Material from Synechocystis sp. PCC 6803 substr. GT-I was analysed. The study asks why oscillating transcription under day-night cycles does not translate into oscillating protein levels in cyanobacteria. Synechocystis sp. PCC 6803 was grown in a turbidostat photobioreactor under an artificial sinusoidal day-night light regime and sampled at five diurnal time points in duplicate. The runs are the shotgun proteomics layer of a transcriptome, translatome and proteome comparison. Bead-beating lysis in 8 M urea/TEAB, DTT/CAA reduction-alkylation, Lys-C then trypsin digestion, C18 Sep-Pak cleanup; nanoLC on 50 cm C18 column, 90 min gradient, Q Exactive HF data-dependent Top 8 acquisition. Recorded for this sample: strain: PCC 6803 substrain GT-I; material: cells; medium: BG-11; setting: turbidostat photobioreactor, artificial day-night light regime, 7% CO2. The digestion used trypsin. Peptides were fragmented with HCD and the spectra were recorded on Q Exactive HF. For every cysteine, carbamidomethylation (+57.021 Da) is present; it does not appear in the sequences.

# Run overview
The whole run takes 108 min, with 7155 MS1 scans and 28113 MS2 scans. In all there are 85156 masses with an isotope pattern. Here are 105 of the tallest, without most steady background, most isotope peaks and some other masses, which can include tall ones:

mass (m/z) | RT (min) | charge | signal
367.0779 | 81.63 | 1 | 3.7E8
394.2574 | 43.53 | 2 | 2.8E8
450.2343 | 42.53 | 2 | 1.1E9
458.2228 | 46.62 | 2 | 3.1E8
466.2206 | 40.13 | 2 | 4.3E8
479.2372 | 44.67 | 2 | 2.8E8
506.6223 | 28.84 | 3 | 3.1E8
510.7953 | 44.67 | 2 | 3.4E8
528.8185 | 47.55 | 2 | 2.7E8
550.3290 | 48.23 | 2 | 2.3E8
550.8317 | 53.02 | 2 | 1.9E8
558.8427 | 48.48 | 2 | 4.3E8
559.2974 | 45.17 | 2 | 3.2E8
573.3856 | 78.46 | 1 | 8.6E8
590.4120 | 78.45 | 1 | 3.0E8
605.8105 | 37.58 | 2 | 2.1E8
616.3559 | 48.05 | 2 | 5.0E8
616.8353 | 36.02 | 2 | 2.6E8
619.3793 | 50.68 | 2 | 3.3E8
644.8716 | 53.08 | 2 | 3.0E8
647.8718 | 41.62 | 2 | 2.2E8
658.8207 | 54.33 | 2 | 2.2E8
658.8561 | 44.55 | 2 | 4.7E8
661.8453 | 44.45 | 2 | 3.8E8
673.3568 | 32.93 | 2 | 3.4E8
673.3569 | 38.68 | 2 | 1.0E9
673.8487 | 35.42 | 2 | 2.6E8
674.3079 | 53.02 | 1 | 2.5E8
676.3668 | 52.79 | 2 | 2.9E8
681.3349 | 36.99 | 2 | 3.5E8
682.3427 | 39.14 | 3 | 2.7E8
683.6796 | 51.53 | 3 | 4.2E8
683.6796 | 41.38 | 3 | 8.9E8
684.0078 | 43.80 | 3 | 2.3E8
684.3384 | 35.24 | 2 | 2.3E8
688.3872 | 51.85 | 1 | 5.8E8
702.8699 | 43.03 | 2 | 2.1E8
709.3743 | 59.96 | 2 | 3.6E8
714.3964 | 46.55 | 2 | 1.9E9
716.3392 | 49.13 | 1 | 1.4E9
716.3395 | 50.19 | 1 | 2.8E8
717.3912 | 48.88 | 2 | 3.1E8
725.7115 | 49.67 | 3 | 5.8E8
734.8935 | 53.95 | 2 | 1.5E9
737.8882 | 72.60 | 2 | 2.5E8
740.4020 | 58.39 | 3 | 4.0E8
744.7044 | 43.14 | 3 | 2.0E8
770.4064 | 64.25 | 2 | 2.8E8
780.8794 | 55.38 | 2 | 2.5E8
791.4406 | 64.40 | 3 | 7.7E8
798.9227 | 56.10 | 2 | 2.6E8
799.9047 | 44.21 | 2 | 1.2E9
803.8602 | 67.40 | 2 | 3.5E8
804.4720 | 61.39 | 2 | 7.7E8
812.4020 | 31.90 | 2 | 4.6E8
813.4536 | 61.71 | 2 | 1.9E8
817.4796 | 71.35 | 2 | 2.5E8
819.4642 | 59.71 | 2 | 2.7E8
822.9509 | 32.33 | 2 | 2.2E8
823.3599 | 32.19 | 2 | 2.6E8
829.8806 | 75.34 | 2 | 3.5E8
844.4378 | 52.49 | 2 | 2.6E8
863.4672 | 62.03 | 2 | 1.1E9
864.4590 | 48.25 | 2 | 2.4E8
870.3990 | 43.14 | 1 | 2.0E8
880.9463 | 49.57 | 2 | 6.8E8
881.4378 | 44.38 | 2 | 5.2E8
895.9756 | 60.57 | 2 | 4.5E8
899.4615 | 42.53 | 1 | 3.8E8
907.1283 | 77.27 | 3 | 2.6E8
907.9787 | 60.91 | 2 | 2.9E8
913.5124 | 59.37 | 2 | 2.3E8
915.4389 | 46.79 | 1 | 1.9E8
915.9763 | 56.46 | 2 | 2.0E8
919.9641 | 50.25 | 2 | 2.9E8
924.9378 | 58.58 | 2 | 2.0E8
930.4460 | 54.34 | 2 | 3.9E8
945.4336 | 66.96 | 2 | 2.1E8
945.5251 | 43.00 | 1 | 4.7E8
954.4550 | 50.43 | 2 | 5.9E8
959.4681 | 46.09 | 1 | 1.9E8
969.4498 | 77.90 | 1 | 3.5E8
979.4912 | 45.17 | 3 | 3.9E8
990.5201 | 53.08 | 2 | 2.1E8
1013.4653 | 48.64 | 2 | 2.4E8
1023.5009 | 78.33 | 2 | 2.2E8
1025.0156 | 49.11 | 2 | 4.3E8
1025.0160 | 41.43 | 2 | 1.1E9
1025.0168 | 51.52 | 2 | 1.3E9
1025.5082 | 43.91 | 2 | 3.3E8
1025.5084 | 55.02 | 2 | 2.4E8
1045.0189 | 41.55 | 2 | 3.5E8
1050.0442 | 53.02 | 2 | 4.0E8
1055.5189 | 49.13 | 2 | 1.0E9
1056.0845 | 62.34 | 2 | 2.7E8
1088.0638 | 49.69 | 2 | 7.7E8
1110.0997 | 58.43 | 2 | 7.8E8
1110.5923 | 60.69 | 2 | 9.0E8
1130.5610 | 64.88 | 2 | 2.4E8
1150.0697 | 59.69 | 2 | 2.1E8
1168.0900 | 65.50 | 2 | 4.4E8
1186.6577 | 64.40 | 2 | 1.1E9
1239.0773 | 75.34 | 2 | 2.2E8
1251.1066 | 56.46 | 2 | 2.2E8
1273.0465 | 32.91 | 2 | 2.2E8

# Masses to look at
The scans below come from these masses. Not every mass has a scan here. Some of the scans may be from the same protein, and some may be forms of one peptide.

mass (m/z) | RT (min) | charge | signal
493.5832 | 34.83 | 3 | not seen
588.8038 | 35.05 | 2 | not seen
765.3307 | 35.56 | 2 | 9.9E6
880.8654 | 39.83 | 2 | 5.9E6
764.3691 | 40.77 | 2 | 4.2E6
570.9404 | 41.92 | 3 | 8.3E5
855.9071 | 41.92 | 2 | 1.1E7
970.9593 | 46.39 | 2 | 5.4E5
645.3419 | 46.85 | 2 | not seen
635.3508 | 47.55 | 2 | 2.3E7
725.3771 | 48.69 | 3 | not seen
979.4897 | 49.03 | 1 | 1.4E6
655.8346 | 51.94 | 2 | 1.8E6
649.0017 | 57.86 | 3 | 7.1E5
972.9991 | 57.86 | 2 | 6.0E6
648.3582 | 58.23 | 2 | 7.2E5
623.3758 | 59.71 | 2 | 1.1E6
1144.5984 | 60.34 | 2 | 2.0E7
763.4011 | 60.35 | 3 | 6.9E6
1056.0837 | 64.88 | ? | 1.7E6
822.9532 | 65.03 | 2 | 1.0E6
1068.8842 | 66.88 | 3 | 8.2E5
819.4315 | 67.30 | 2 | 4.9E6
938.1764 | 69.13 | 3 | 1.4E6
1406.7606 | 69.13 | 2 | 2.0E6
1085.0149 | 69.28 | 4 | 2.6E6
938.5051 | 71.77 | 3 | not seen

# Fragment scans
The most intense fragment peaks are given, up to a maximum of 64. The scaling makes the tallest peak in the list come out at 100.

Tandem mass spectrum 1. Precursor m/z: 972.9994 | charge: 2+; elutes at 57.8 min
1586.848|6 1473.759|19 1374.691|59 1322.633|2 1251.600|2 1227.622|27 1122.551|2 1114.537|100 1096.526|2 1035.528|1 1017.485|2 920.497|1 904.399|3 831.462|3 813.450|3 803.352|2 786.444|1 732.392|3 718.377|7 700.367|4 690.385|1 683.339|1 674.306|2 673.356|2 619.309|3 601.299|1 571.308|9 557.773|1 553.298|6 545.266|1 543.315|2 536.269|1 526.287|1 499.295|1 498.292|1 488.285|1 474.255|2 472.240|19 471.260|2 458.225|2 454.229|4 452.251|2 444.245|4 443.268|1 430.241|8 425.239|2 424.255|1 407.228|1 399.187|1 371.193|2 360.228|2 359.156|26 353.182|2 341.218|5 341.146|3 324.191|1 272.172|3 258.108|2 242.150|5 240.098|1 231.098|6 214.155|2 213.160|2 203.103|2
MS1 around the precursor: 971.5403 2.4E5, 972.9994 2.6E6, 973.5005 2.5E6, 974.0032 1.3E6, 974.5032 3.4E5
ID: TEQLVFLPLTEEDSAPR, probability 99%
Source protein: Slr0841 protein (slr0841, Q55426)
Fragment matches: 1114.537 -> y10; 1374.691 -> y12; 1227.622 -> y11; 359.156 -> b3; 1473.759 -> y13; 472.240 -> b4; 571.308 -> b5; 430.241 -> y4; 718.377 -> b6; 231.098 -> b2; 1586.848 -> y14; 553.298 -> b5-H2O; 341.218 -> int. QLV; 242.150 -> int. QL; 700.367 -> b6-H2O; 454.229 -> b4-H2O; 444.245 -> a4; 904.399 -> y8; 272.172 -> y2; 831.462 -> b7; 813.450 -> b7-H2O; 341.146 -> b3-H2O; 543.315 -> a5; 258.108 -> int. EQ; 360.228 -> int. LVF; 214.155 -> int. QL-CO; 674.306 -> y6; 1017.485 -> y9; 203.103 -> a2; 803.352 -> y7; 353.182 -> int. EQL-H2O; 371.193 -> int. EQL; 213.160 -> int. LV; 1096.526 -> y10-H2O; 488.285 -> int. QLVF; 545.266 -> y5; 240.098 -> int. EQ-H2O; 557.773 -> y10^2+; 690.385 -> a6

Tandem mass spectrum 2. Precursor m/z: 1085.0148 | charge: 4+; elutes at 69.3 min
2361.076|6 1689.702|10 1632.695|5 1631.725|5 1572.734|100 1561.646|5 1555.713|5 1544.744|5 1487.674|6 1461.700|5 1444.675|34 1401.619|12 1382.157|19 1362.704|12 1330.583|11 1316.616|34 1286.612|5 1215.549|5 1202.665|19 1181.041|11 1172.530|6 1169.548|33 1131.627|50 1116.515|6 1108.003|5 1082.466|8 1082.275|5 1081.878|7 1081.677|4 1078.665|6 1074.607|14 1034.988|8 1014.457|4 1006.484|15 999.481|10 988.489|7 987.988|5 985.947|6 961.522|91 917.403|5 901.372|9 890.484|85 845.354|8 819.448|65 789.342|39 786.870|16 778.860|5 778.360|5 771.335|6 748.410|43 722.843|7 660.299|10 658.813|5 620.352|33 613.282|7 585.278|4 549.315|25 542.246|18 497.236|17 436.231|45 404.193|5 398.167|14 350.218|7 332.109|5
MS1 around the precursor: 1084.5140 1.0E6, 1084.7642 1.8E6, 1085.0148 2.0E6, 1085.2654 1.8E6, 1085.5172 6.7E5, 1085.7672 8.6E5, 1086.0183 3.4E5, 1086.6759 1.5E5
ID: IVHPTVDEDYFQQPN(+0.98)GQVYEPLSEDACAGLAAAQALFGGR selected as M+2, probability 85%
Source protein: Sll0529 protein (sll0529, Q55517)
Fragment matches: 1572.734 -> b13; 961.522 -> y10; 890.484 -> y9; 819.448 -> y8; 1131.627 -> y12; 436.231 -> y4; 748.410 -> y7; 1316.616 -> b11; 1444.675 -> b12; 620.352 -> y6; 1169.548 -> b10; 549.315 -> y5; 1202.665 -> y13; 1382.157 -> y27^2+; 542.246 -> int. PTVDE; 497.236 -> int. PN(+0.98)GQV; 786.870 -> b13^2+; 1006.484 -> b9; 398.167 -> int. QPN(+0.98)G; 1074.607 -> y11; 1362.704 -> y14; 1181.041 -> b20^2+; 660.299 -> int. PN(+0.98)GQVY; 1034.988 -> b18^2+; 613.282 -> int. PLSEDA; 722.843 -> b12^2+; 350.218 -> b3; 988.489 -> y20^2+ 13C; 2361.076 -> b20; 1172.530 -> b20-NH3^2+; 1116.515 -> b19^2+; 1555.713 -> b13-NH3; 1544.744 -> a13; 658.813 -> b11^2+; 778.860 -> b13-NH3^2+ 13C; 332.109 -> int. SED; 987.988 -> y20^2+; 1108.003 -> b19-NH3^2+; 404.193 -> int. FQQ; 778.360 -> b13-NH3^2+; 585.278 -> b10^2+

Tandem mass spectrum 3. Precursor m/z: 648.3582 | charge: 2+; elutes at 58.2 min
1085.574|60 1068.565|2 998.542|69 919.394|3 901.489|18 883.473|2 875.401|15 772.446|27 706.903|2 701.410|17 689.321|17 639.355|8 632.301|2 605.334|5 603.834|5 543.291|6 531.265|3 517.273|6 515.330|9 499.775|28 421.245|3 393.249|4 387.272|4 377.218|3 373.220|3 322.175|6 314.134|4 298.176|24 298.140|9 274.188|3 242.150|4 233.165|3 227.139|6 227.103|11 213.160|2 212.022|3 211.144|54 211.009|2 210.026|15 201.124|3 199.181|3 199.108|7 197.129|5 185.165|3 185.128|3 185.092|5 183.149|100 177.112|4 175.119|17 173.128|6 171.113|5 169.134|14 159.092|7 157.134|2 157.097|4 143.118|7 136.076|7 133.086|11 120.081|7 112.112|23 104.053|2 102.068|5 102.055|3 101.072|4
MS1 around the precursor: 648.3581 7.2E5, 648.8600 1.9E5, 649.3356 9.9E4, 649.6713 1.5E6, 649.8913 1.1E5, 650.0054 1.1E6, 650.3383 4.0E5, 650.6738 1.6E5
ID: (+26.02)-ALSPEAWQLVR, probability 75%
Source protein: Sll0529 protein (sll0529, Q55517), if the peptide is right
Fragment matches: 183.149 -> a2; 998.542 -> y8; 1085.574 -> y9; 211.144 -> b2; 499.775 -> y8^2+; 772.446 -> y6; 298.176 -> b3; 901.489 -> y7; 175.119 -> y1; 701.410 -> y5; 227.103 -> int. PE; 515.330 -> y4; 298.140 -> int. PEA; 639.355 -> precursor-H2O^2+; 199.108 -> int. PE-CO; 159.092 -> immonium W; 543.291 -> y9^2+; 173.128 -> int. LS-CO; 185.092 -> int. SP; 387.272 -> y3; 101.072 -> immonium Q; 314.134 -> int. SPE; 242.150 -> int. QL; 157.097 -> int. SP-CO; 274.188 -> y2; 201.124 -> int. LS; 102.055 -> immonium E; 185.165 -> int. LV-CO; 377.218 -> b4-H2O; 883.473 -> y7-H2O; 213.160 -> int. LV

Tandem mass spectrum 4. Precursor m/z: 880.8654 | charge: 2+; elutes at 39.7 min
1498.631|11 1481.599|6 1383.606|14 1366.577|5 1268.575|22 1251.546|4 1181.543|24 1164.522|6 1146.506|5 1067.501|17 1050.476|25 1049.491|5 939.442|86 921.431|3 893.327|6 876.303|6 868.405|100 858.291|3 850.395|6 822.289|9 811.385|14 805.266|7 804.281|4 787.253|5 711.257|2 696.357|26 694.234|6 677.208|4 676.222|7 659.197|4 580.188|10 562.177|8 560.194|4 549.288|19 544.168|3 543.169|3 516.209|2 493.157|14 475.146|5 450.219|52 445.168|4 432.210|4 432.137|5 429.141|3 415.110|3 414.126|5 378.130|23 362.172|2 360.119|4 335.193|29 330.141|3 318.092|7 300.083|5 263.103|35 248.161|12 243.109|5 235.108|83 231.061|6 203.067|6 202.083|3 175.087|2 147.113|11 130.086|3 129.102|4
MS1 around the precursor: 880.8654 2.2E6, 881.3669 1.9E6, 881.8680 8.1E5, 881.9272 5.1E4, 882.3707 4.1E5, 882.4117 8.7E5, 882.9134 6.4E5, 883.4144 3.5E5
ID: DFDDSNQAGDFVDSTK, probability 99%
Source protein: Sll0529 protein (sll0529, Q55517)
Fragment matches: 868.405 -> y8; 939.442 -> y9; 235.108 -> a2; 450.219 -> y4; 263.103 -> b2; 335.193 -> y3; 696.357 -> y6; 1050.476 -> y10-NH3; 1181.543 -> y11; 378.130 -> b3; 1268.575 -> y12; 549.288 -> y5; 1067.501 -> y10; 811.385 -> y7; 1383.606 -> y13; 493.157 -> b4; 248.161 -> y2; 1498.631 -> y14; 147.113 -> y1; 580.188 -> b5; 822.289 -> b7; 562.177 -> b5-H2O; 318.092 -> int. DDS; 676.222 -> b6-H2O; 805.266 -> b7-NH3; 1164.522 -> y11-NH3; 694.234 -> b6; 850.395 -> y8-H2O; 876.303 -> b8-NH3; 231.061 -> int. DD; 1481.599 -> y14-NH3; 893.327 -> b8; 203.067 -> int. DS; 432.137 -> int. DDSN; 300.083 -> int. DDS-H2O; 243.109 -> int. NQ; 1366.577 -> y13-NH3; 475.146 -> b4-H2O; 1049.491 -> y10-H2O; 1251.546 -> y12-NH3; 804.281 -> b7-H2O; 432.210 -> y4-H2O; 445.168 -> int. DSNQ; 129.102 -> y1-H2O; 677.208 -> b6-NH3; 360.119 -> b3-H2O; 921.431 -> y9-H2O; 202.083 -> int. SN; 130.086 -> y1-NH3; 330.141 -> int. SNQ; 362.172 -> int. DFV

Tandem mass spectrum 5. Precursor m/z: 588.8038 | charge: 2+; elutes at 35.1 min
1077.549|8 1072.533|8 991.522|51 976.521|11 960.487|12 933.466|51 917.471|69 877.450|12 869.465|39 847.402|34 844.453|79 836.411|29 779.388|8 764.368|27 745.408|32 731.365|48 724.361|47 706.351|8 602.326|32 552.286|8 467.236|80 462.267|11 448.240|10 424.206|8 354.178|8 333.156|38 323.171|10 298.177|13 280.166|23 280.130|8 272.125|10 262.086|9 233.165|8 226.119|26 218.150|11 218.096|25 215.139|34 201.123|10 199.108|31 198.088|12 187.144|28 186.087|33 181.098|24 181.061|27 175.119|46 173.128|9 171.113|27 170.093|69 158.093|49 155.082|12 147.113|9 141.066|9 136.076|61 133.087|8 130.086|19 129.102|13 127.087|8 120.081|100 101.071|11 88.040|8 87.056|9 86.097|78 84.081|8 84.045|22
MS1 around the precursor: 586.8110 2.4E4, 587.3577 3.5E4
ID: NAFLEQEVAR, probability 99%
Source protein: Regulatory components of sensory transduction system (slr2100, P73928)
Fragment matches: 120.081 -> immonium F; 844.453 -> y7; 86.097 -> immonium L/I; 991.522 -> y8; 158.093 -> a2; 731.365 -> y6; 175.119 -> y1; 333.156 -> b3; 186.087 -> b2; 602.326 -> y5; 84.045 -> immonium E-H2O; 101.071 -> immonium Q; 87.056 -> a1

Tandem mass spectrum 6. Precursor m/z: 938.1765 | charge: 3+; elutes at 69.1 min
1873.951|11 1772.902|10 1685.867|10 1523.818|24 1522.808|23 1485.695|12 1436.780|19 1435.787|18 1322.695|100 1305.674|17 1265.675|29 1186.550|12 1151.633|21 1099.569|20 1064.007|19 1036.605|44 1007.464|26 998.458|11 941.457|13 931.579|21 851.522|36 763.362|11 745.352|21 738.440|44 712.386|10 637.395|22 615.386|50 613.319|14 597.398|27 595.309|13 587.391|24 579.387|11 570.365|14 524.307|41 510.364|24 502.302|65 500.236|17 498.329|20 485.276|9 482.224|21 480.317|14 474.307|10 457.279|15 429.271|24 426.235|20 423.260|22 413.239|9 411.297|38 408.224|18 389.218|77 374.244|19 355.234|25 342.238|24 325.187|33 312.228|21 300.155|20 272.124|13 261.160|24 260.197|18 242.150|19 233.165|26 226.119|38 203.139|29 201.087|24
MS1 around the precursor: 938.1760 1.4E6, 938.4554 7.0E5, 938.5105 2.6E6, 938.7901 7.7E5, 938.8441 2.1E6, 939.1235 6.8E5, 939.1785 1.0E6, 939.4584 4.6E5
ID: FLQLLPQVTSYSIGNDGQLTLTYLK, probability 99%
Source protein: Slr0841 protein (slr0841, Q55426)
Fragment matches: 1322.695 -> y12; 389.218 -> b3; 502.302 -> b4; 615.386 -> b5; 738.440 -> y6; 1036.605 -> y9; 524.307 -> y4; 226.119 -> int. PQ; 851.522 -> y7; 325.187 -> int. PQV; 1265.675 -> y11; 233.165 -> a2; 355.234 -> int. LQL; 1523.818 -> y14 13C; 587.391 -> a5; 429.271 -> int. LTLT; 261.160 -> b2; 1522.808 -> y14; 423.260 -> y3; 637.395 -> y5; 1151.633 -> y10; 1099.569 -> y20^2+; 426.235 -> int. PQVT; 1436.780 -> y13 13C; 242.150 -> int. LQ; 260.197 -> y2; 1435.787 -> y13; 1305.674 -> y12-NH3; 1873.951 -> y17; 474.307 -> a4; 1772.902 -> y16; 1685.867 -> y15; 485.276 -> b4-NH3

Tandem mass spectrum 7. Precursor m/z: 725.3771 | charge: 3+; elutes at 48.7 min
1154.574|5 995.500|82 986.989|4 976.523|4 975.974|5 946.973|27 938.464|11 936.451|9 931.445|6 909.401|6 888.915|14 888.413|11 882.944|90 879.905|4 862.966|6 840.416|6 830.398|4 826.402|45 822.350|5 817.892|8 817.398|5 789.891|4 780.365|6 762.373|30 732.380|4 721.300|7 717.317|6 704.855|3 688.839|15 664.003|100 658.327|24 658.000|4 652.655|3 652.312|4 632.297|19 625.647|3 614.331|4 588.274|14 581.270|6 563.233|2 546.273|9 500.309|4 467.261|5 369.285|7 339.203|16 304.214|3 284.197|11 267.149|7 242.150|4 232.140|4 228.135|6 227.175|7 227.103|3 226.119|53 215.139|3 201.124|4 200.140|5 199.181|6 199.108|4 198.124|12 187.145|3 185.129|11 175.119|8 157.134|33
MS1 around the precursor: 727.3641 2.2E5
ID: AIPQLQFLGDRLTGTGGCNR, probability 99%
Source protein: Slr0841 protein (slr0841, Q55426)
Fragment matches: 664.003 -> y18^3+; 882.944 -> y16^2+; 995.500 -> y18^2+; 226.119 -> int. PQ; 826.402 -> y15^2+; 157.134 -> a2; 762.373 -> y14^2+; 946.973 -> y17^2+; 632.297 -> y12^2+; 339.203 -> int. IPQ; 688.839 -> y13^2+; 198.124 -> int. PQ-CO; 938.464 -> y17-NH3^2+; 185.129 -> b2; 546.273 -> y10^2+; 817.892 -> y15-NH3^2+; 175.119 -> y1; 721.300 -> y7; 467.261 -> int. PQLQ; 822.350 -> y8; 817.398 -> y15-H2O^2+; 986.989 -> y18-NH3^2+; 242.150 -> int. QL; 614.331 -> int. PQLQF; 215.139 -> int. LT; 187.145 -> int. LT-CO; 563.233 -> y5

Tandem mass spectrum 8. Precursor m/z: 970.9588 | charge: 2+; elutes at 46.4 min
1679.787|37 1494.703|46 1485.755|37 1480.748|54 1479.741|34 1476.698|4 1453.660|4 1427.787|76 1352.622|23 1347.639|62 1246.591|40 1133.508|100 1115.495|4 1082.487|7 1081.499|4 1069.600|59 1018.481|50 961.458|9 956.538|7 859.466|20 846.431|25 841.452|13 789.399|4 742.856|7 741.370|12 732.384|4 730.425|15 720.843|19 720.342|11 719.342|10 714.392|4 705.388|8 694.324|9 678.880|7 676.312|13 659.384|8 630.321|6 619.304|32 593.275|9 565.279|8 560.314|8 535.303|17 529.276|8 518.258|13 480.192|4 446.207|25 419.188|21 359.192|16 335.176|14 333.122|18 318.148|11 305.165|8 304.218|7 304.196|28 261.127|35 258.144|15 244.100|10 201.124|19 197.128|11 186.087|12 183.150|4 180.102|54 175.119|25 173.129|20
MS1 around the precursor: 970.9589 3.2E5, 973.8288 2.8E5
ID: LM(+15.99)GQFTIDGDNLTVDER selected as M+1, probability 99%
Source protein: Slr0841 protein (slr0841, Q55426)
Fragment matches: 1133.508 -> y10; 1347.639 -> y12; 1018.481 -> y9; 1494.703 -> y13; 1246.591 -> y11; 1679.787 -> y15; 261.127 -> b2; 619.304 -> y5; 846.431 -> y7; 175.119 -> y1; 446.207 -> b4; 419.188 -> y3; 173.129 -> int. TV-CO; 201.124 -> int. TV; 333.122 -> int. M(+15.99)GQ; 676.312 -> b6-H2O; 518.258 -> y4; 186.087 -> int. GQ; 318.148 -> b3; 197.128 -> b2-CH4SO; 961.458 -> y8; 694.324 -> b6; 593.275 -> b5; 529.276 -> b5-CH4SO; 565.279 -> a5; 630.321 -> b6-CH4SO; 732.384 -> y6; 789.399 -> b7-H2O; 480.192 -> int. M(+15.99)GQF; 1115.495 -> y10-H2O; 1476.698 -> y13-H2O

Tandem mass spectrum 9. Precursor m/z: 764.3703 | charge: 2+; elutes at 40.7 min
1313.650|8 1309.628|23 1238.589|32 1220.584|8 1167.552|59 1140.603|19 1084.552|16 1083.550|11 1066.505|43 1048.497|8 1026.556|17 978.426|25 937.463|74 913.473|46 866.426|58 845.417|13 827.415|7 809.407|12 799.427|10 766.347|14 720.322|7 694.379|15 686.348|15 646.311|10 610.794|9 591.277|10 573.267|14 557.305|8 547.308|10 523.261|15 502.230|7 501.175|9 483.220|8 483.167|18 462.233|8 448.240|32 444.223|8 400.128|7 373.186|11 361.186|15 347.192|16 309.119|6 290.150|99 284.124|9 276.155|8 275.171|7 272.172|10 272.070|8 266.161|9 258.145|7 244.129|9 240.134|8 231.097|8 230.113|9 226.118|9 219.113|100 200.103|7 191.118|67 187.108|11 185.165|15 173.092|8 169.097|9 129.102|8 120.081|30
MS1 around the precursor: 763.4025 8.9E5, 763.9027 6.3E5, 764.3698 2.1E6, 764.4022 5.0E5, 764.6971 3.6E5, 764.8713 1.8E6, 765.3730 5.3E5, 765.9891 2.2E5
ID: AFAATEAGDFVTAEK, probability 99%
Source protein: Sll0886 protein (sll0886, Q55362)
Fragment matches: 219.113 -> b2; 290.150 -> b3; 937.463 -> y9; 191.118 -> a2; 1167.552 -> y11; 866.426 -> y8; 1066.505 -> y10; 448.240 -> y4; 1238.589 -> y12; 120.081 -> immonium F; 1309.628 -> y13; 347.192 -> y3; 694.379 -> y6; 361.186 -> b4; 573.267 -> b6-H2O; 809.407 -> y7; 591.277 -> b6; 646.311 -> y13-H2O^2+; 547.308 -> y5; 610.794 -> y12-H2O^2+; 244.129 -> int. AAT; 226.118 -> int. AAT-H2O; 231.097 -> int. TE; 276.155 -> y2; 1048.497 -> y10-H2O; 462.233 -> b5; 444.223 -> b5-H2O; 129.102 -> y1-H2O; 1220.584 -> y12-H2O; 173.092 -> int. AT; 258.145 -> y2-H2O

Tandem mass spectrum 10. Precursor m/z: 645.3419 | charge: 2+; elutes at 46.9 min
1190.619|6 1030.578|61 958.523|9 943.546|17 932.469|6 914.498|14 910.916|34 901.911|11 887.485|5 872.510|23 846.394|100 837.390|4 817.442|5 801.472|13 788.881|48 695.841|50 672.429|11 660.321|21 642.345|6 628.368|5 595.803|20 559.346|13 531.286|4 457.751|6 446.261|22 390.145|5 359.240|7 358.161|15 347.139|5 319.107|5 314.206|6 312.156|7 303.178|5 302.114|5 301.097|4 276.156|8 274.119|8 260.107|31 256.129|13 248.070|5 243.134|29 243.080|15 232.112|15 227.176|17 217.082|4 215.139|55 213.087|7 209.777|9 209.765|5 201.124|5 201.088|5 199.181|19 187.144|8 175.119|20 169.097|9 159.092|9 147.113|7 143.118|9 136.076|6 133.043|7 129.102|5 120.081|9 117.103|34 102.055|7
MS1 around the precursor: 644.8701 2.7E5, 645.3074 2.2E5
ID: VCSAAELLGIEK, probability 99%
Source protein: Osmoprotective compounds uptake ATP-binding protein GgtA (ggtA, Q79EE4)
Fragment matches: 1030.578 -> y10; 260.107 -> b2; 872.510 -> y8; 446.261 -> y4; 595.803 -> y11^2+; 943.546 -> y9; 232.112 -> a2; 559.346 -> y5; 801.472 -> y7; 672.429 -> y6; 276.156 -> y2; 102.055 -> immonium E; 147.113 -> y1; 133.043 -> immonium C(cam); 1190.619 -> y11; 319.107 -> int. CSA; 129.102 -> y1-H2O; 347.139 -> b3; 390.145 -> int. CSAA; 301.097 -> int. CSA-H2O

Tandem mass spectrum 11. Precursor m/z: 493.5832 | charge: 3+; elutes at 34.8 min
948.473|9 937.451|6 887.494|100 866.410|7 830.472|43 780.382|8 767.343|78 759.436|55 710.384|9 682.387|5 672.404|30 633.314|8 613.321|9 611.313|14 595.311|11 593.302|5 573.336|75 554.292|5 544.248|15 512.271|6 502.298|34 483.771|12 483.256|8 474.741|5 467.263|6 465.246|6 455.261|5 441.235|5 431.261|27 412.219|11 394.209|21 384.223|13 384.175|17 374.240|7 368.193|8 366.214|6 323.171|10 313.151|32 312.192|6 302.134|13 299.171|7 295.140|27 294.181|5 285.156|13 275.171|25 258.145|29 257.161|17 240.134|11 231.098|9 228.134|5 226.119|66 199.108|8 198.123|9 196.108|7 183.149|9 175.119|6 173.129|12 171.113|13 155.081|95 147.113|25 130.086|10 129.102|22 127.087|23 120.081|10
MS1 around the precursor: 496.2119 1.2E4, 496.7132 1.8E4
ID: TVASTAPAFCQGIR, probability 90%
Source protein: Sll0529 protein (sll0529, Q55517)
Fragment matches: 173.129 -> a2; 120.081 -> immonium F; 948.473 -> y8; 633.314 -> y5; 780.382 -> y6; 175.119 -> y1; 474.741 -> y8^2+

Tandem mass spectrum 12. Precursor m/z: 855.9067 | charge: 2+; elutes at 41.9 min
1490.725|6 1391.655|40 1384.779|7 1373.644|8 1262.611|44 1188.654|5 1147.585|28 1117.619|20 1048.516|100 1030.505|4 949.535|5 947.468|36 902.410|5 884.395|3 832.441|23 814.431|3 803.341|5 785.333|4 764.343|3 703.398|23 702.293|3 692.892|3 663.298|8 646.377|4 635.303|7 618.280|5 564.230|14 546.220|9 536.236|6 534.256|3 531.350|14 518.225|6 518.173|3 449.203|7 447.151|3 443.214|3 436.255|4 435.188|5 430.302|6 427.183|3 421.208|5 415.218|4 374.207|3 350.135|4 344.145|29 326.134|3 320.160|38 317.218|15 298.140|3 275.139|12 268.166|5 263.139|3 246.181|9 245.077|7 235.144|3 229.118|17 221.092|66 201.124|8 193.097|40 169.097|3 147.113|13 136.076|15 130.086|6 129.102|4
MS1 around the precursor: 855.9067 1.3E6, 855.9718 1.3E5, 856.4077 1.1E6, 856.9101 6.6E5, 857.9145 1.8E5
ID: GYVEDVTDEGDTLAVK, probability 99%
Source protein: Slr0600 protein (slr0600, P74746)
Fragment matches: 1048.516 -> y10; 221.092 -> b2; 1262.611 -> y12; 193.097 -> a2; 1391.655 -> y13; 320.160 -> b3; 947.468 -> y9; 344.145 -> int. VED; 1147.585 -> y11; 832.441 -> y8; 703.398 -> y7; 229.118 -> int. VE; 136.076 -> immonium Y; 317.218 -> y3; 564.230 -> b5; 531.350 -> y5; 147.113 -> y1; 546.220 -> b5-H2O; 246.181 -> y2; 1373.644 -> y13-H2O; 663.298 -> b6; 201.124 -> int. VT; 449.203 -> b4; 245.077 -> int. ED; 635.303 -> a6; 430.302 -> y4; 1490.725 -> y14; 536.236 -> a5; 130.086 -> y1-NH3; 421.208 -> a4; 1030.505 -> y10-H2O; 646.377 -> y6; 129.102 -> y1-H2O; 235.144 -> int. YV-CO; 326.134 -> int. VED-H2O; 814.431 -> y8-H2O; 764.343 -> b7; 443.214 -> int. VEDV; 263.139 -> int. YV
Probable co-eluting peptide: SAPAPVAPAPAPAPMPIR [z=2] - 949.535 -> y9; 1117.619 -> y11; 1188.654 -> y12; 1384.779 -> y14

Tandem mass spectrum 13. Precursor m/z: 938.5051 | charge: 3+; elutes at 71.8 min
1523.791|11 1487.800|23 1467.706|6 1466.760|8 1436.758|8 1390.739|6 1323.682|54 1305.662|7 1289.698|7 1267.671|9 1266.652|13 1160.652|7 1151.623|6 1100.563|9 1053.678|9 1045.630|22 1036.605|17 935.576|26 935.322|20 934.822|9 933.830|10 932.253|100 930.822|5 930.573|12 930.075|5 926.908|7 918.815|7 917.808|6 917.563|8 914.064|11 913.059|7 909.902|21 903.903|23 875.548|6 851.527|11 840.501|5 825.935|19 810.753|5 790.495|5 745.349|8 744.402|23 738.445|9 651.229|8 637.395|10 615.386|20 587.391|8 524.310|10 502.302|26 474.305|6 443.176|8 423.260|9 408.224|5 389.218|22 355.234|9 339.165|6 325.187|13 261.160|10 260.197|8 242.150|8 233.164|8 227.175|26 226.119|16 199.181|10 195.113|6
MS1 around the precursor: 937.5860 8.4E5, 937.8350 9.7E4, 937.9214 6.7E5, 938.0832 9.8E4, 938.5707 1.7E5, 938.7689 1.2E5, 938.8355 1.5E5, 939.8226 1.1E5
Compared with scan 6, the neutral mass is about 0.99 Da heavier. Recurring here: that scan's y2, y3, y4, y5, y6, y7, y9 and y10. Moved by the same mass: scan 6's y11 to 1266.652, y12 to 1323.682, y13 to 1436.758, y14 to 1523.791.
ID: FLQLLPQVTSYSIGN(+0.98)DGQLTLTYLK, probability 99%
Source protein: Slr0841 protein (slr0841, Q55426)
Fragment matches: 1323.682 -> y12; 502.302 -> b4; 389.218 -> b3; 615.386 -> b5; 1036.605 -> y9; 325.187 -> int. PQV; 1266.652 -> y11; 1523.791 -> y14; 851.527 -> y7; 524.310 -> y4; 261.160 -> b2; 637.395 -> y5; 738.445 -> y6; 355.234 -> int. LQL; 423.260 -> y3; 587.391 -> a5; 1436.758 -> y13; 260.197 -> y2; 233.164 -> a2; 1305.662 -> y12-H2O; 474.305 -> a4; 1151.623 -> y10; 840.501 -> b7

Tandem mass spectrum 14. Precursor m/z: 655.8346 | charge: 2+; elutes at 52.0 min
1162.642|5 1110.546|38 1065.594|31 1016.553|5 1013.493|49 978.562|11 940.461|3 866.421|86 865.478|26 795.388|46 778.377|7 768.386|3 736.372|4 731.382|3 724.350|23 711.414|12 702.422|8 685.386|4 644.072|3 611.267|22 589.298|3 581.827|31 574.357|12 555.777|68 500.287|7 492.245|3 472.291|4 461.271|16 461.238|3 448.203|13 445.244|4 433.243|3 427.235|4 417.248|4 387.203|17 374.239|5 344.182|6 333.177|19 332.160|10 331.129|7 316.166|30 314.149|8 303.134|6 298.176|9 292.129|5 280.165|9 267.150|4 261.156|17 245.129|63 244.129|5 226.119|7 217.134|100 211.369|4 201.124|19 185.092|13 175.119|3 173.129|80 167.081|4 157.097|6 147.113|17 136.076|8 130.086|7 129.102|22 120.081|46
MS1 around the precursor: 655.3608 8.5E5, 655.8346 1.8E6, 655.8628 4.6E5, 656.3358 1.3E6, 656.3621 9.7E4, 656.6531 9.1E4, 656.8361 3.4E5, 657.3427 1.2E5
ID: SLPFAALYDGEK, probability 99%
Source protein: Slr0380 protein (slr0380, Q55594)
Fragment matches: 866.421 -> y8; 173.129 -> a2; 555.777 -> y10^2+; 1013.493 -> y9; 120.081 -> immonium F; 795.388 -> y7; 1110.546 -> y10; 316.166 -> int. PFA; 724.350 -> y6; 129.102 -> y1-H2O; 611.267 -> y5; 333.177 -> y3; 201.124 -> b2; 387.203 -> int. PFAA; 147.113 -> y1; 448.203 -> y4; 298.176 -> b3; 280.165 -> b3-H2O; 136.076 -> immonium Y; 500.287 -> int. PFAAL; 130.086 -> y1-NH3; 427.235 -> b4-H2O; 417.248 -> a4; 445.244 -> b4
Probable co-eluting peptide: FPSLYQLSLNK [z=2] - 245.129 -> b2; 261.156 -> y2; 332.160 -> b3; 374.239 -> y3; 461.271 -> y4; 574.357 -> y5; 865.478 -> y7; 978.562 -> y8; 1065.594 -> y9; 1162.642 -> y10

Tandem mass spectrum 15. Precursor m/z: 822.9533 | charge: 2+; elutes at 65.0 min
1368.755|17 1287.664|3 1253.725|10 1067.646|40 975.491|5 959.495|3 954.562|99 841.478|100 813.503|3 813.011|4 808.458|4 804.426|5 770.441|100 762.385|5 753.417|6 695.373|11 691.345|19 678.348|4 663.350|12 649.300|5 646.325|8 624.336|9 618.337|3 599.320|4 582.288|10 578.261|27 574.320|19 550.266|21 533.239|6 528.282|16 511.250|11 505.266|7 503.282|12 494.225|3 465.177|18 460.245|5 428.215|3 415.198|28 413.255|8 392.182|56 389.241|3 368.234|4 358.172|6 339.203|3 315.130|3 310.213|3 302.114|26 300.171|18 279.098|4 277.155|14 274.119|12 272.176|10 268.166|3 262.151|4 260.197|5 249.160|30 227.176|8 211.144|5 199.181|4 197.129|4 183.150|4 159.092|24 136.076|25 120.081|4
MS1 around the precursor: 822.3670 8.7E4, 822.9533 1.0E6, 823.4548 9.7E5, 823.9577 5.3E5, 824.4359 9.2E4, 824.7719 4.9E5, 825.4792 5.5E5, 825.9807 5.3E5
ID: LYDWLIAPVANELK, probability 99%
Source protein: Slr0380 protein (slr0380, Q55594)
Fragment matches: 841.478 -> y8; 770.441 -> y7; 954.562 -> y9; 392.182 -> b3; 1067.646 -> y10; 249.160 -> a2; 415.198 -> int. DWL; 578.261 -> b4; 302.114 -> int. DW; 136.076 -> immonium Y; 159.092 -> immonium W; 550.266 -> a4; 691.345 -> b5; 574.320 -> y5; 465.177 -> int. YDW; 300.171 -> int. WL; 1368.755 -> y12; 528.282 -> int. DWLI; 277.155 -> b2; 663.350 -> a5; 503.282 -> y4; 274.119 -> int. DW-CO; 511.250 -> int. PVANE; 272.176 -> int. WL-CO; 1253.725 -> y11; 624.336 -> int. PVANEL; 413.255 -> int. WLI; 227.176 -> int. LI; 753.417 -> y7-NH3; 260.197 -> y2; 804.426 -> b6; 197.129 -> int. PV; 199.181 -> int. LI-CO; 279.098 -> int. YD; 268.166 -> int. APV; 389.241 -> y3; 315.130 -> int. ANE; 428.215 -> int. ANEL; 339.203 -> int. APVA

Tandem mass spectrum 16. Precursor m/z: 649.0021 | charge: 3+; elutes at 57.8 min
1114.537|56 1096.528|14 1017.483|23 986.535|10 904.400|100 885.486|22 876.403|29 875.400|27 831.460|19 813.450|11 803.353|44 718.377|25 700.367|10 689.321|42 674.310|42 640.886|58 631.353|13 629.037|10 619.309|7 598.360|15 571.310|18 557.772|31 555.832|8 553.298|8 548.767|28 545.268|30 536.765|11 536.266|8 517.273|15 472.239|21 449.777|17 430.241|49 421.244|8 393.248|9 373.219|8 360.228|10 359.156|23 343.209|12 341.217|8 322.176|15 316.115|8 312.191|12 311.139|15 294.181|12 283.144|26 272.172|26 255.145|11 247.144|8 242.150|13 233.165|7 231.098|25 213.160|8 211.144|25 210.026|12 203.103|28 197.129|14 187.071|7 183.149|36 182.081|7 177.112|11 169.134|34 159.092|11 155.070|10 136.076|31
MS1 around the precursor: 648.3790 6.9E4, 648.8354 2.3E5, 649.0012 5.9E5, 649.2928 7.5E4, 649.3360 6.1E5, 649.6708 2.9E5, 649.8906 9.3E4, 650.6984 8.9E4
Same neutral mass as scan 1, at another charge and at about the same time. Shared peaks include scan 1's y4, y5, y6, y7, y8, y9, y10 and y10^2+.
ID: TEQLVFLPLTEEDSAPR, probability 99%
Source protein: Slr0841 protein (slr0841, Q55426)
Fragment matches: 904.400 -> y8; 1114.537 -> y10; 430.241 -> y4; 803.353 -> y7; 674.310 -> y6; 183.149 -> int. LP-CO; 557.772 -> y10^2+; 545.268 -> y5; 203.103 -> a2; 548.767 -> y10-H2O^2+; 272.172 -> y2; 718.377 -> b6; 231.098 -> b2; 211.144 -> int. LP; 359.156 -> b3; 1017.483 -> y9; 472.239 -> b4; 831.460 -> b7; 571.310 -> b5; 1096.528 -> y10-H2O; 242.150 -> int. QL; 312.191 -> int. PLT; 343.209 -> y3; 294.181 -> int. PLT-H2O; 813.450 -> b7-H2O; 255.145 -> y2-NH3; 360.228 -> int. LVF; 700.367 -> b6-H2O; 341.217 -> int. QLV; 553.298 -> b5-H2O; 247.144 -> int. VF; 213.160 -> int. LV

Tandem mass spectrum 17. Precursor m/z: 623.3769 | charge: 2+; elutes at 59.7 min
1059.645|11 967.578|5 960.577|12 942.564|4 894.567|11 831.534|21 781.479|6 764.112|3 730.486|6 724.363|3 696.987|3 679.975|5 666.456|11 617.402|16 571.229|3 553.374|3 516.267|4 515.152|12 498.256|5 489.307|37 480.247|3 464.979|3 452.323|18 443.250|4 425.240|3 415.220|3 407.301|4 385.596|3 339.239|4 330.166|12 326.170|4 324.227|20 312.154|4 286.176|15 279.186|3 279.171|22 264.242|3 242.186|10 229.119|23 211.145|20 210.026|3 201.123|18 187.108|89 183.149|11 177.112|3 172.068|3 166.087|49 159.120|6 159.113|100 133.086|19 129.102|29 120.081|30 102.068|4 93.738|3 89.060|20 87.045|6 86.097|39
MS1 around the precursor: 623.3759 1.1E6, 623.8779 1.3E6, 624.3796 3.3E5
ID: SVVETLKPLLF, probability 99%
Source protein: Uncharacterized protein slr0245 (slr0245, P72702)
Fragment matches: 159.113 -> a2; 187.108 -> b2; 166.087 -> y1; 86.097 -> immonium L/I; 489.307 -> y4; 120.081 -> immonium F; 229.119 -> int. VE; 279.171 -> y2; 831.534 -> y7; 324.227 -> int. PLL; 211.145 -> int. PL; 452.323 -> int. LKPL; 201.123 -> int. VE-CO; 617.402 -> y5; 286.176 -> b3; 960.577 -> y8; 330.166 -> int. VET; 183.149 -> int. PL-CO; 1059.645 -> y9; 242.186 -> int. LK; 730.486 -> y6; 967.578 -> b9; 498.256 -> b5-H2O; 312.154 -> int. VET-H2O; 942.564 -> y8-H2O; 443.250 -> int. VETL; 339.239 -> int. LKP; 516.267 -> b5; 415.220 -> b4

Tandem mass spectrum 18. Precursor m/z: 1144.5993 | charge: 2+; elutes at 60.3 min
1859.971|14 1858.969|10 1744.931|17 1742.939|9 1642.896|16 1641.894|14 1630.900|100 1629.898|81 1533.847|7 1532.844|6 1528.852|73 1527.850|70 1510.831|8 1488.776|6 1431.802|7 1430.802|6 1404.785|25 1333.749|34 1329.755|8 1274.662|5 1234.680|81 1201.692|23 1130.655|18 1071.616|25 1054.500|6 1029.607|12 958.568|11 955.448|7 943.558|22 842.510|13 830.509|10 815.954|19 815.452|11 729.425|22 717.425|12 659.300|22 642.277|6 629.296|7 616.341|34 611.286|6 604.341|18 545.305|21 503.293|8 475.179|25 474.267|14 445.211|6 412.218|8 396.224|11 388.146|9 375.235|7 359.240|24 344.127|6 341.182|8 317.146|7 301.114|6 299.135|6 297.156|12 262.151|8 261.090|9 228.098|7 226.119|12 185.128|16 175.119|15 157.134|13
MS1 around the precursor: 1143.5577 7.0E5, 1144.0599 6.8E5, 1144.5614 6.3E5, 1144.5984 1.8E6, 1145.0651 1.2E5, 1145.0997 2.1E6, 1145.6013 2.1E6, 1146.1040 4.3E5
ID: AISSANDPQAVYQTLLAADALR, probability 99%
Source protein: Sll0529 protein (sll0529, Q55517)
Fragment matches: 1630.900 -> y15 13C; 1234.680 -> y11; 1629.898 -> y15; 616.341 -> y6; 1333.749 -> y12; 1404.785 -> y13; 1071.616 -> y10; 359.240 -> y3; 729.425 -> y7; 943.558 -> y9; 659.300 -> b7; 545.305 -> y5; 815.954 -> y15^2+ 13C; 1744.931 -> y16; 185.128 -> b2; 175.119 -> y1; 474.267 -> y4; 1859.971 -> y17 13C; 842.510 -> y8; 157.134 -> a2; 297.156 -> int. PQA; 226.119 -> int. PQ; 815.452 -> y15^2+; 396.224 -> int. PQAV; 1858.969 -> y17; 388.146 -> int. SAND; 412.218 -> b5-H2O; 341.182 -> b4-H2O; 1533.847 -> y14 13C; 955.448 -> b10; 301.114 -> int. AND; 1532.844 -> y14; 642.277 -> b7-NH3

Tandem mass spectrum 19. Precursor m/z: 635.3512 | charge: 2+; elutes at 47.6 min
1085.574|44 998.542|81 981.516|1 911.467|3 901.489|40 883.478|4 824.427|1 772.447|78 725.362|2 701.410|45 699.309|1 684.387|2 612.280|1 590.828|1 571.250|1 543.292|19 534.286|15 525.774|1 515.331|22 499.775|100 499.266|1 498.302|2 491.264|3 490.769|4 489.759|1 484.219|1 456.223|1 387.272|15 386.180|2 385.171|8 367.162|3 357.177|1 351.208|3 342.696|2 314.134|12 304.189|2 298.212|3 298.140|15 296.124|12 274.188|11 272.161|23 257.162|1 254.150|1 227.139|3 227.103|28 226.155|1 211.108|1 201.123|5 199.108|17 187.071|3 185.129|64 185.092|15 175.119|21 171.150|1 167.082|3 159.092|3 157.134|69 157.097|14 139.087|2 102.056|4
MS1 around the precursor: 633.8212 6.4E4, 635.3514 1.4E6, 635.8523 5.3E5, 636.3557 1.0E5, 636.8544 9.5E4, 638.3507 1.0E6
ID: ALSPEAWQLVR, probability 99%
Source protein: Sll0529 protein (sll0529, Q55517)
Fragment matches: 499.775 -> y8^2+; 998.542 -> y8; 772.447 -> y6; 157.134 -> a2; 185.129 -> b2; 701.410 -> y5; 1085.574 -> y9; 901.489 -> y7; 227.103 -> int. PE; 272.161 -> b3; 515.331 -> y4; 175.119 -> y1; 543.292 -> y9^2+; 199.108 -> int. PE-CO; 387.272 -> y3; 185.092 -> int. SP; 298.140 -> int. PEA; 534.286 -> y9-H2O^2+; 157.097 -> int. SP-CO; 314.134 -> int. SPE; 296.124 -> int. SPE-H2O; 274.188 -> y2; 385.171 -> int. SPEA; 201.123 -> int. LS; 490.769 -> y8-H2O^2+; 883.478 -> y7-H2O; 102.056 -> immonium E; 167.082 -> int. SP-H2O; 159.092 -> immonium W; 351.208 -> y5^2+; 491.264 -> y8-NH3^2+; 725.362 -> int. PEAWQL; 498.302 -> y4-NH3; 342.696 -> y5-NH3^2+; 684.387 -> y5-NH3; 386.180 -> int. AWQ; 484.219 -> int. PEAW; 254.150 -> b3-H2O; 981.516 -> y8-NH3; 590.828 -> y10-H2O^2+; 499.266 -> int. AWQL; 257.162 -> y2-NH3; 612.280 -> int. PEAWQ

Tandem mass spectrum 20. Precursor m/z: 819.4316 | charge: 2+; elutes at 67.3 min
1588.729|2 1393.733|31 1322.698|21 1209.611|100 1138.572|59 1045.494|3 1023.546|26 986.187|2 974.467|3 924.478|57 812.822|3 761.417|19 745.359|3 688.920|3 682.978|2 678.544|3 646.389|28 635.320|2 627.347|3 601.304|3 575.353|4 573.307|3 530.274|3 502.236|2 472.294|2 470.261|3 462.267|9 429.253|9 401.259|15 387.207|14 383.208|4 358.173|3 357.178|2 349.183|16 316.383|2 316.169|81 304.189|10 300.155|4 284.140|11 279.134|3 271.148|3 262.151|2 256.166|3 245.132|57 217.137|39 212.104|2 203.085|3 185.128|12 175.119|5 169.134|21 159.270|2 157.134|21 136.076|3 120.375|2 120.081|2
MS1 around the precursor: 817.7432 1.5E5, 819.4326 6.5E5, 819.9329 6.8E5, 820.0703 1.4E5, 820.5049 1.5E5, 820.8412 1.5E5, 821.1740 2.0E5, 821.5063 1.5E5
ID: LMAIADVYDALISSR, probability 99%
Source protein: Regulatory components of sensory transduction system (slr2100, P73928)
Fragment matches: 1209.611 -> y11; 316.169 -> b3; 1138.572 -> y10; 245.132 -> b2; 924.478 -> y8; 217.137 -> a2; 1393.733 -> y13; 646.389 -> y6; 1023.546 -> y9; 157.134 -> int. AI-CO; 1322.698 -> y12; 761.417 -> y7; 349.183 -> y3; 401.259 -> a4; 387.207 -> int. MAIA; 185.128 -> int. AI; 429.253 -> b4; 462.267 -> y4; 175.119 -> y1; 575.353 -> y5; 300.155 -> int. IAD; 203.085 -> int. MA; 136.076 -> immonium Y; 1045.494 -> b10-H2O; 256.166 -> int. AIA; 974.467 -> b9-H2O; 262.151 -> y2

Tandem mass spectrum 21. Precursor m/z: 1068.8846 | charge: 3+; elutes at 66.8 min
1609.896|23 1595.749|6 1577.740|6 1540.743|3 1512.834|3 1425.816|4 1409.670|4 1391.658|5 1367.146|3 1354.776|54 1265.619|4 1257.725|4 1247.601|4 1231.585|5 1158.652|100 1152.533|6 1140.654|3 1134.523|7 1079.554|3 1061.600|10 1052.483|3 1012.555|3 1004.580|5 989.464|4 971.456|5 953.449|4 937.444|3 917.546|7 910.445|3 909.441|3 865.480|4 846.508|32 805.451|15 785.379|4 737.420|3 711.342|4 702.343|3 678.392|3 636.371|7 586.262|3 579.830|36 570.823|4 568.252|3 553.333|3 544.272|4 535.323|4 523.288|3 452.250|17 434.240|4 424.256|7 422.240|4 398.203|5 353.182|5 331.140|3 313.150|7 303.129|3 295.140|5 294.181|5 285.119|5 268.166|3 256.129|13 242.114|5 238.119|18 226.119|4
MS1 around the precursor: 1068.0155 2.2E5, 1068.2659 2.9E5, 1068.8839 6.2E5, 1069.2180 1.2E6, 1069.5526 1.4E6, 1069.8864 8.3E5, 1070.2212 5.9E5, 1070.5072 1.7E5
ID: SQSLQGTTWYISGWPSAPVPGSAPITLQFK, probability 99%
Source protein: Slr0841 protein (slr0841, Q55426)
Fragment matches: 1158.652 -> y11; 1354.776 -> y13; 579.830 -> y11^2+; 846.508 -> y7; 1609.896 -> y16; 238.119 -> int. PSA-H2O; 452.250 -> int. PSAPV; 805.451 -> y16^2+; 256.129 -> int. PSA; 1061.600 -> y10; 636.371 -> y5; 313.150 -> int. PGSA; 917.546 -> y8; 1134.523 -> b10-H2O; 1577.740 -> b14-H2O; 1595.749 -> b14; 1152.533 -> b10; 398.203 -> b4-H2O; 1004.580 -> y9; 971.456 -> b9-H2O; 285.119 -> b3-H2O; 242.114 -> int. PGS; 353.182 -> int. PSAP; 294.181 -> y2; 1391.658 -> b13-H2O; 1265.619 -> b11; 785.379 -> b8-H2O; 1425.816 -> y14; 1247.601 -> b11-H2O; 544.272 -> b5; 1409.670 -> b13; 422.240 -> y3; 989.464 -> b9; 535.323 -> y4; 1257.725 -> y12; 570.823 -> y11-H2O^2+; 331.140 -> int. SGW; 303.129 -> b3; 268.166 -> y4^2+; 1512.834 -> y15; 553.333 -> int. PITLQ; 702.343 -> b7; 523.288 -> int. PGSAPI

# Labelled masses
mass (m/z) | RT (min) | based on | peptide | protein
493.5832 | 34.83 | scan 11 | TVASTAPAFCQGIR | Sll0529 protein (Q55517)
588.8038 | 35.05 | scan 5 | NAFLEQEVAR | Regulatory components of sensory transduction system (P73928)
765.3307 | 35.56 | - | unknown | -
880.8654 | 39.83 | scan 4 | DFDDSNQAGDFVDSTK | Sll0529 protein (Q55517)
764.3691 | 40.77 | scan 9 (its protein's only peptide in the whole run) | AFAATEAGDFVTAEK | Sll0886 protein (Q55362) (rests on one peptide)
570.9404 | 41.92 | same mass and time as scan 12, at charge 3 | GYVEDVTDEGDTLAVK | Slr0600 protein (P74746)
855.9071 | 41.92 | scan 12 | GYVEDVTDEGDTLAVK | Slr0600 protein (P74746)
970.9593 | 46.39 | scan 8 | LM(+15.99)GQFTIDGDNLTVDER selected as M+1 | Slr0841 protein (Q55426)
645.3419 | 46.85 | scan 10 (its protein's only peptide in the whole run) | VCSAAELLGIEK | ggtA (rests on one peptide)
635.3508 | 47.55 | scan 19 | ALSPEAWQLVR | Sll0529 protein (Q55517)
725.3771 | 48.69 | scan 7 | AIPQLQFLGDRLTGTGGCNR | Slr0841 protein (Q55426)
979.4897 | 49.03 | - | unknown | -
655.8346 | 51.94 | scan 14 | SLPFAALYDGEK | Slr0380 protein (Q55594)
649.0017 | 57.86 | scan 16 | TEQLVFLPLTEEDSAPR | Slr0841 protein (Q55426)
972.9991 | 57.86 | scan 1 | TEQLVFLPLTEEDSAPR | Slr0841 protein (Q55426)
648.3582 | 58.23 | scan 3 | (+26.02)-ALSPEAWQLVR (uncertain) | Sll0529 protein (Q55517), if the peptide is right
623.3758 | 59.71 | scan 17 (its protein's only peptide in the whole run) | SVVETLKPLLF | slr0245 (rests on one peptide)
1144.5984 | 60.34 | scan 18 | AISSANDPQAVYQTLLAADALR | Sll0529 protein (Q55517)
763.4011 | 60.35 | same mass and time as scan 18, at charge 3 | AISSANDPQAVYQTLLAADALR | Sll0529 protein (Q55517)
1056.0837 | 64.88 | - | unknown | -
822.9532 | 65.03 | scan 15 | LYDWLIAPVANELK | Slr0380 protein (Q55594)
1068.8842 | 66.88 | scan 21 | SQSLQGTTWYISGWPSAPVPGSAPITLQFK | Slr0841 protein (Q55426)
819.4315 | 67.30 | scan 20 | LMAIADVYDALISSR | Regulatory components of sensory transduction system (P73928)
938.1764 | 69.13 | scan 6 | FLQLLPQVTSYSIGNDGQLTLTYLK | Slr0841 protein (Q55426)
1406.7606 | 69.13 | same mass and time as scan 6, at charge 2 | FLQLLPQVTSYSIGNDGQLTLTYLK | Slr0841 protein (Q55426)
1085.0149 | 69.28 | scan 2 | IVHPTVDEDYFQQPN(+0.98)GQVYEPLSEDACAGLAAAQALFGGR selected as M+2 | Sll0529 protein (Q55517)
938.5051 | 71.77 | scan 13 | FLQLLPQVTSYSIGN(+0.98)DGQLTLTYLK | Slr0841 protein (Q55426)

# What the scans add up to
- Scans 1, 6, 7, 8, 13, 16 and 21: 5 peptides of Slr0841 protein (slr0841, Q55426). These scans cover residues 42-71, 127-151, 192-228 and 275-291 of its 291 residues.
- Scans 2, 4, 11, 18 and 19: 5 peptides of Sll0529 protein (sll0529, Q55517). These scans cover residues 2-15, 39-60, 250-265, 336-346 and 428-467 of its 731 residues. Scan 3 may belong here too.
- Scans 5 and 20: 2 peptides of Regulatory components of sensory transduction system (slr2100, P73928). These scans cover residues 141-150 and 305-319 of its 368 residues.
- Scans 14 and 15: 2 peptides of Slr0380 protein (slr0380, Q55594). These scans cover residues 171-184 and 201-212 of its 459 residues.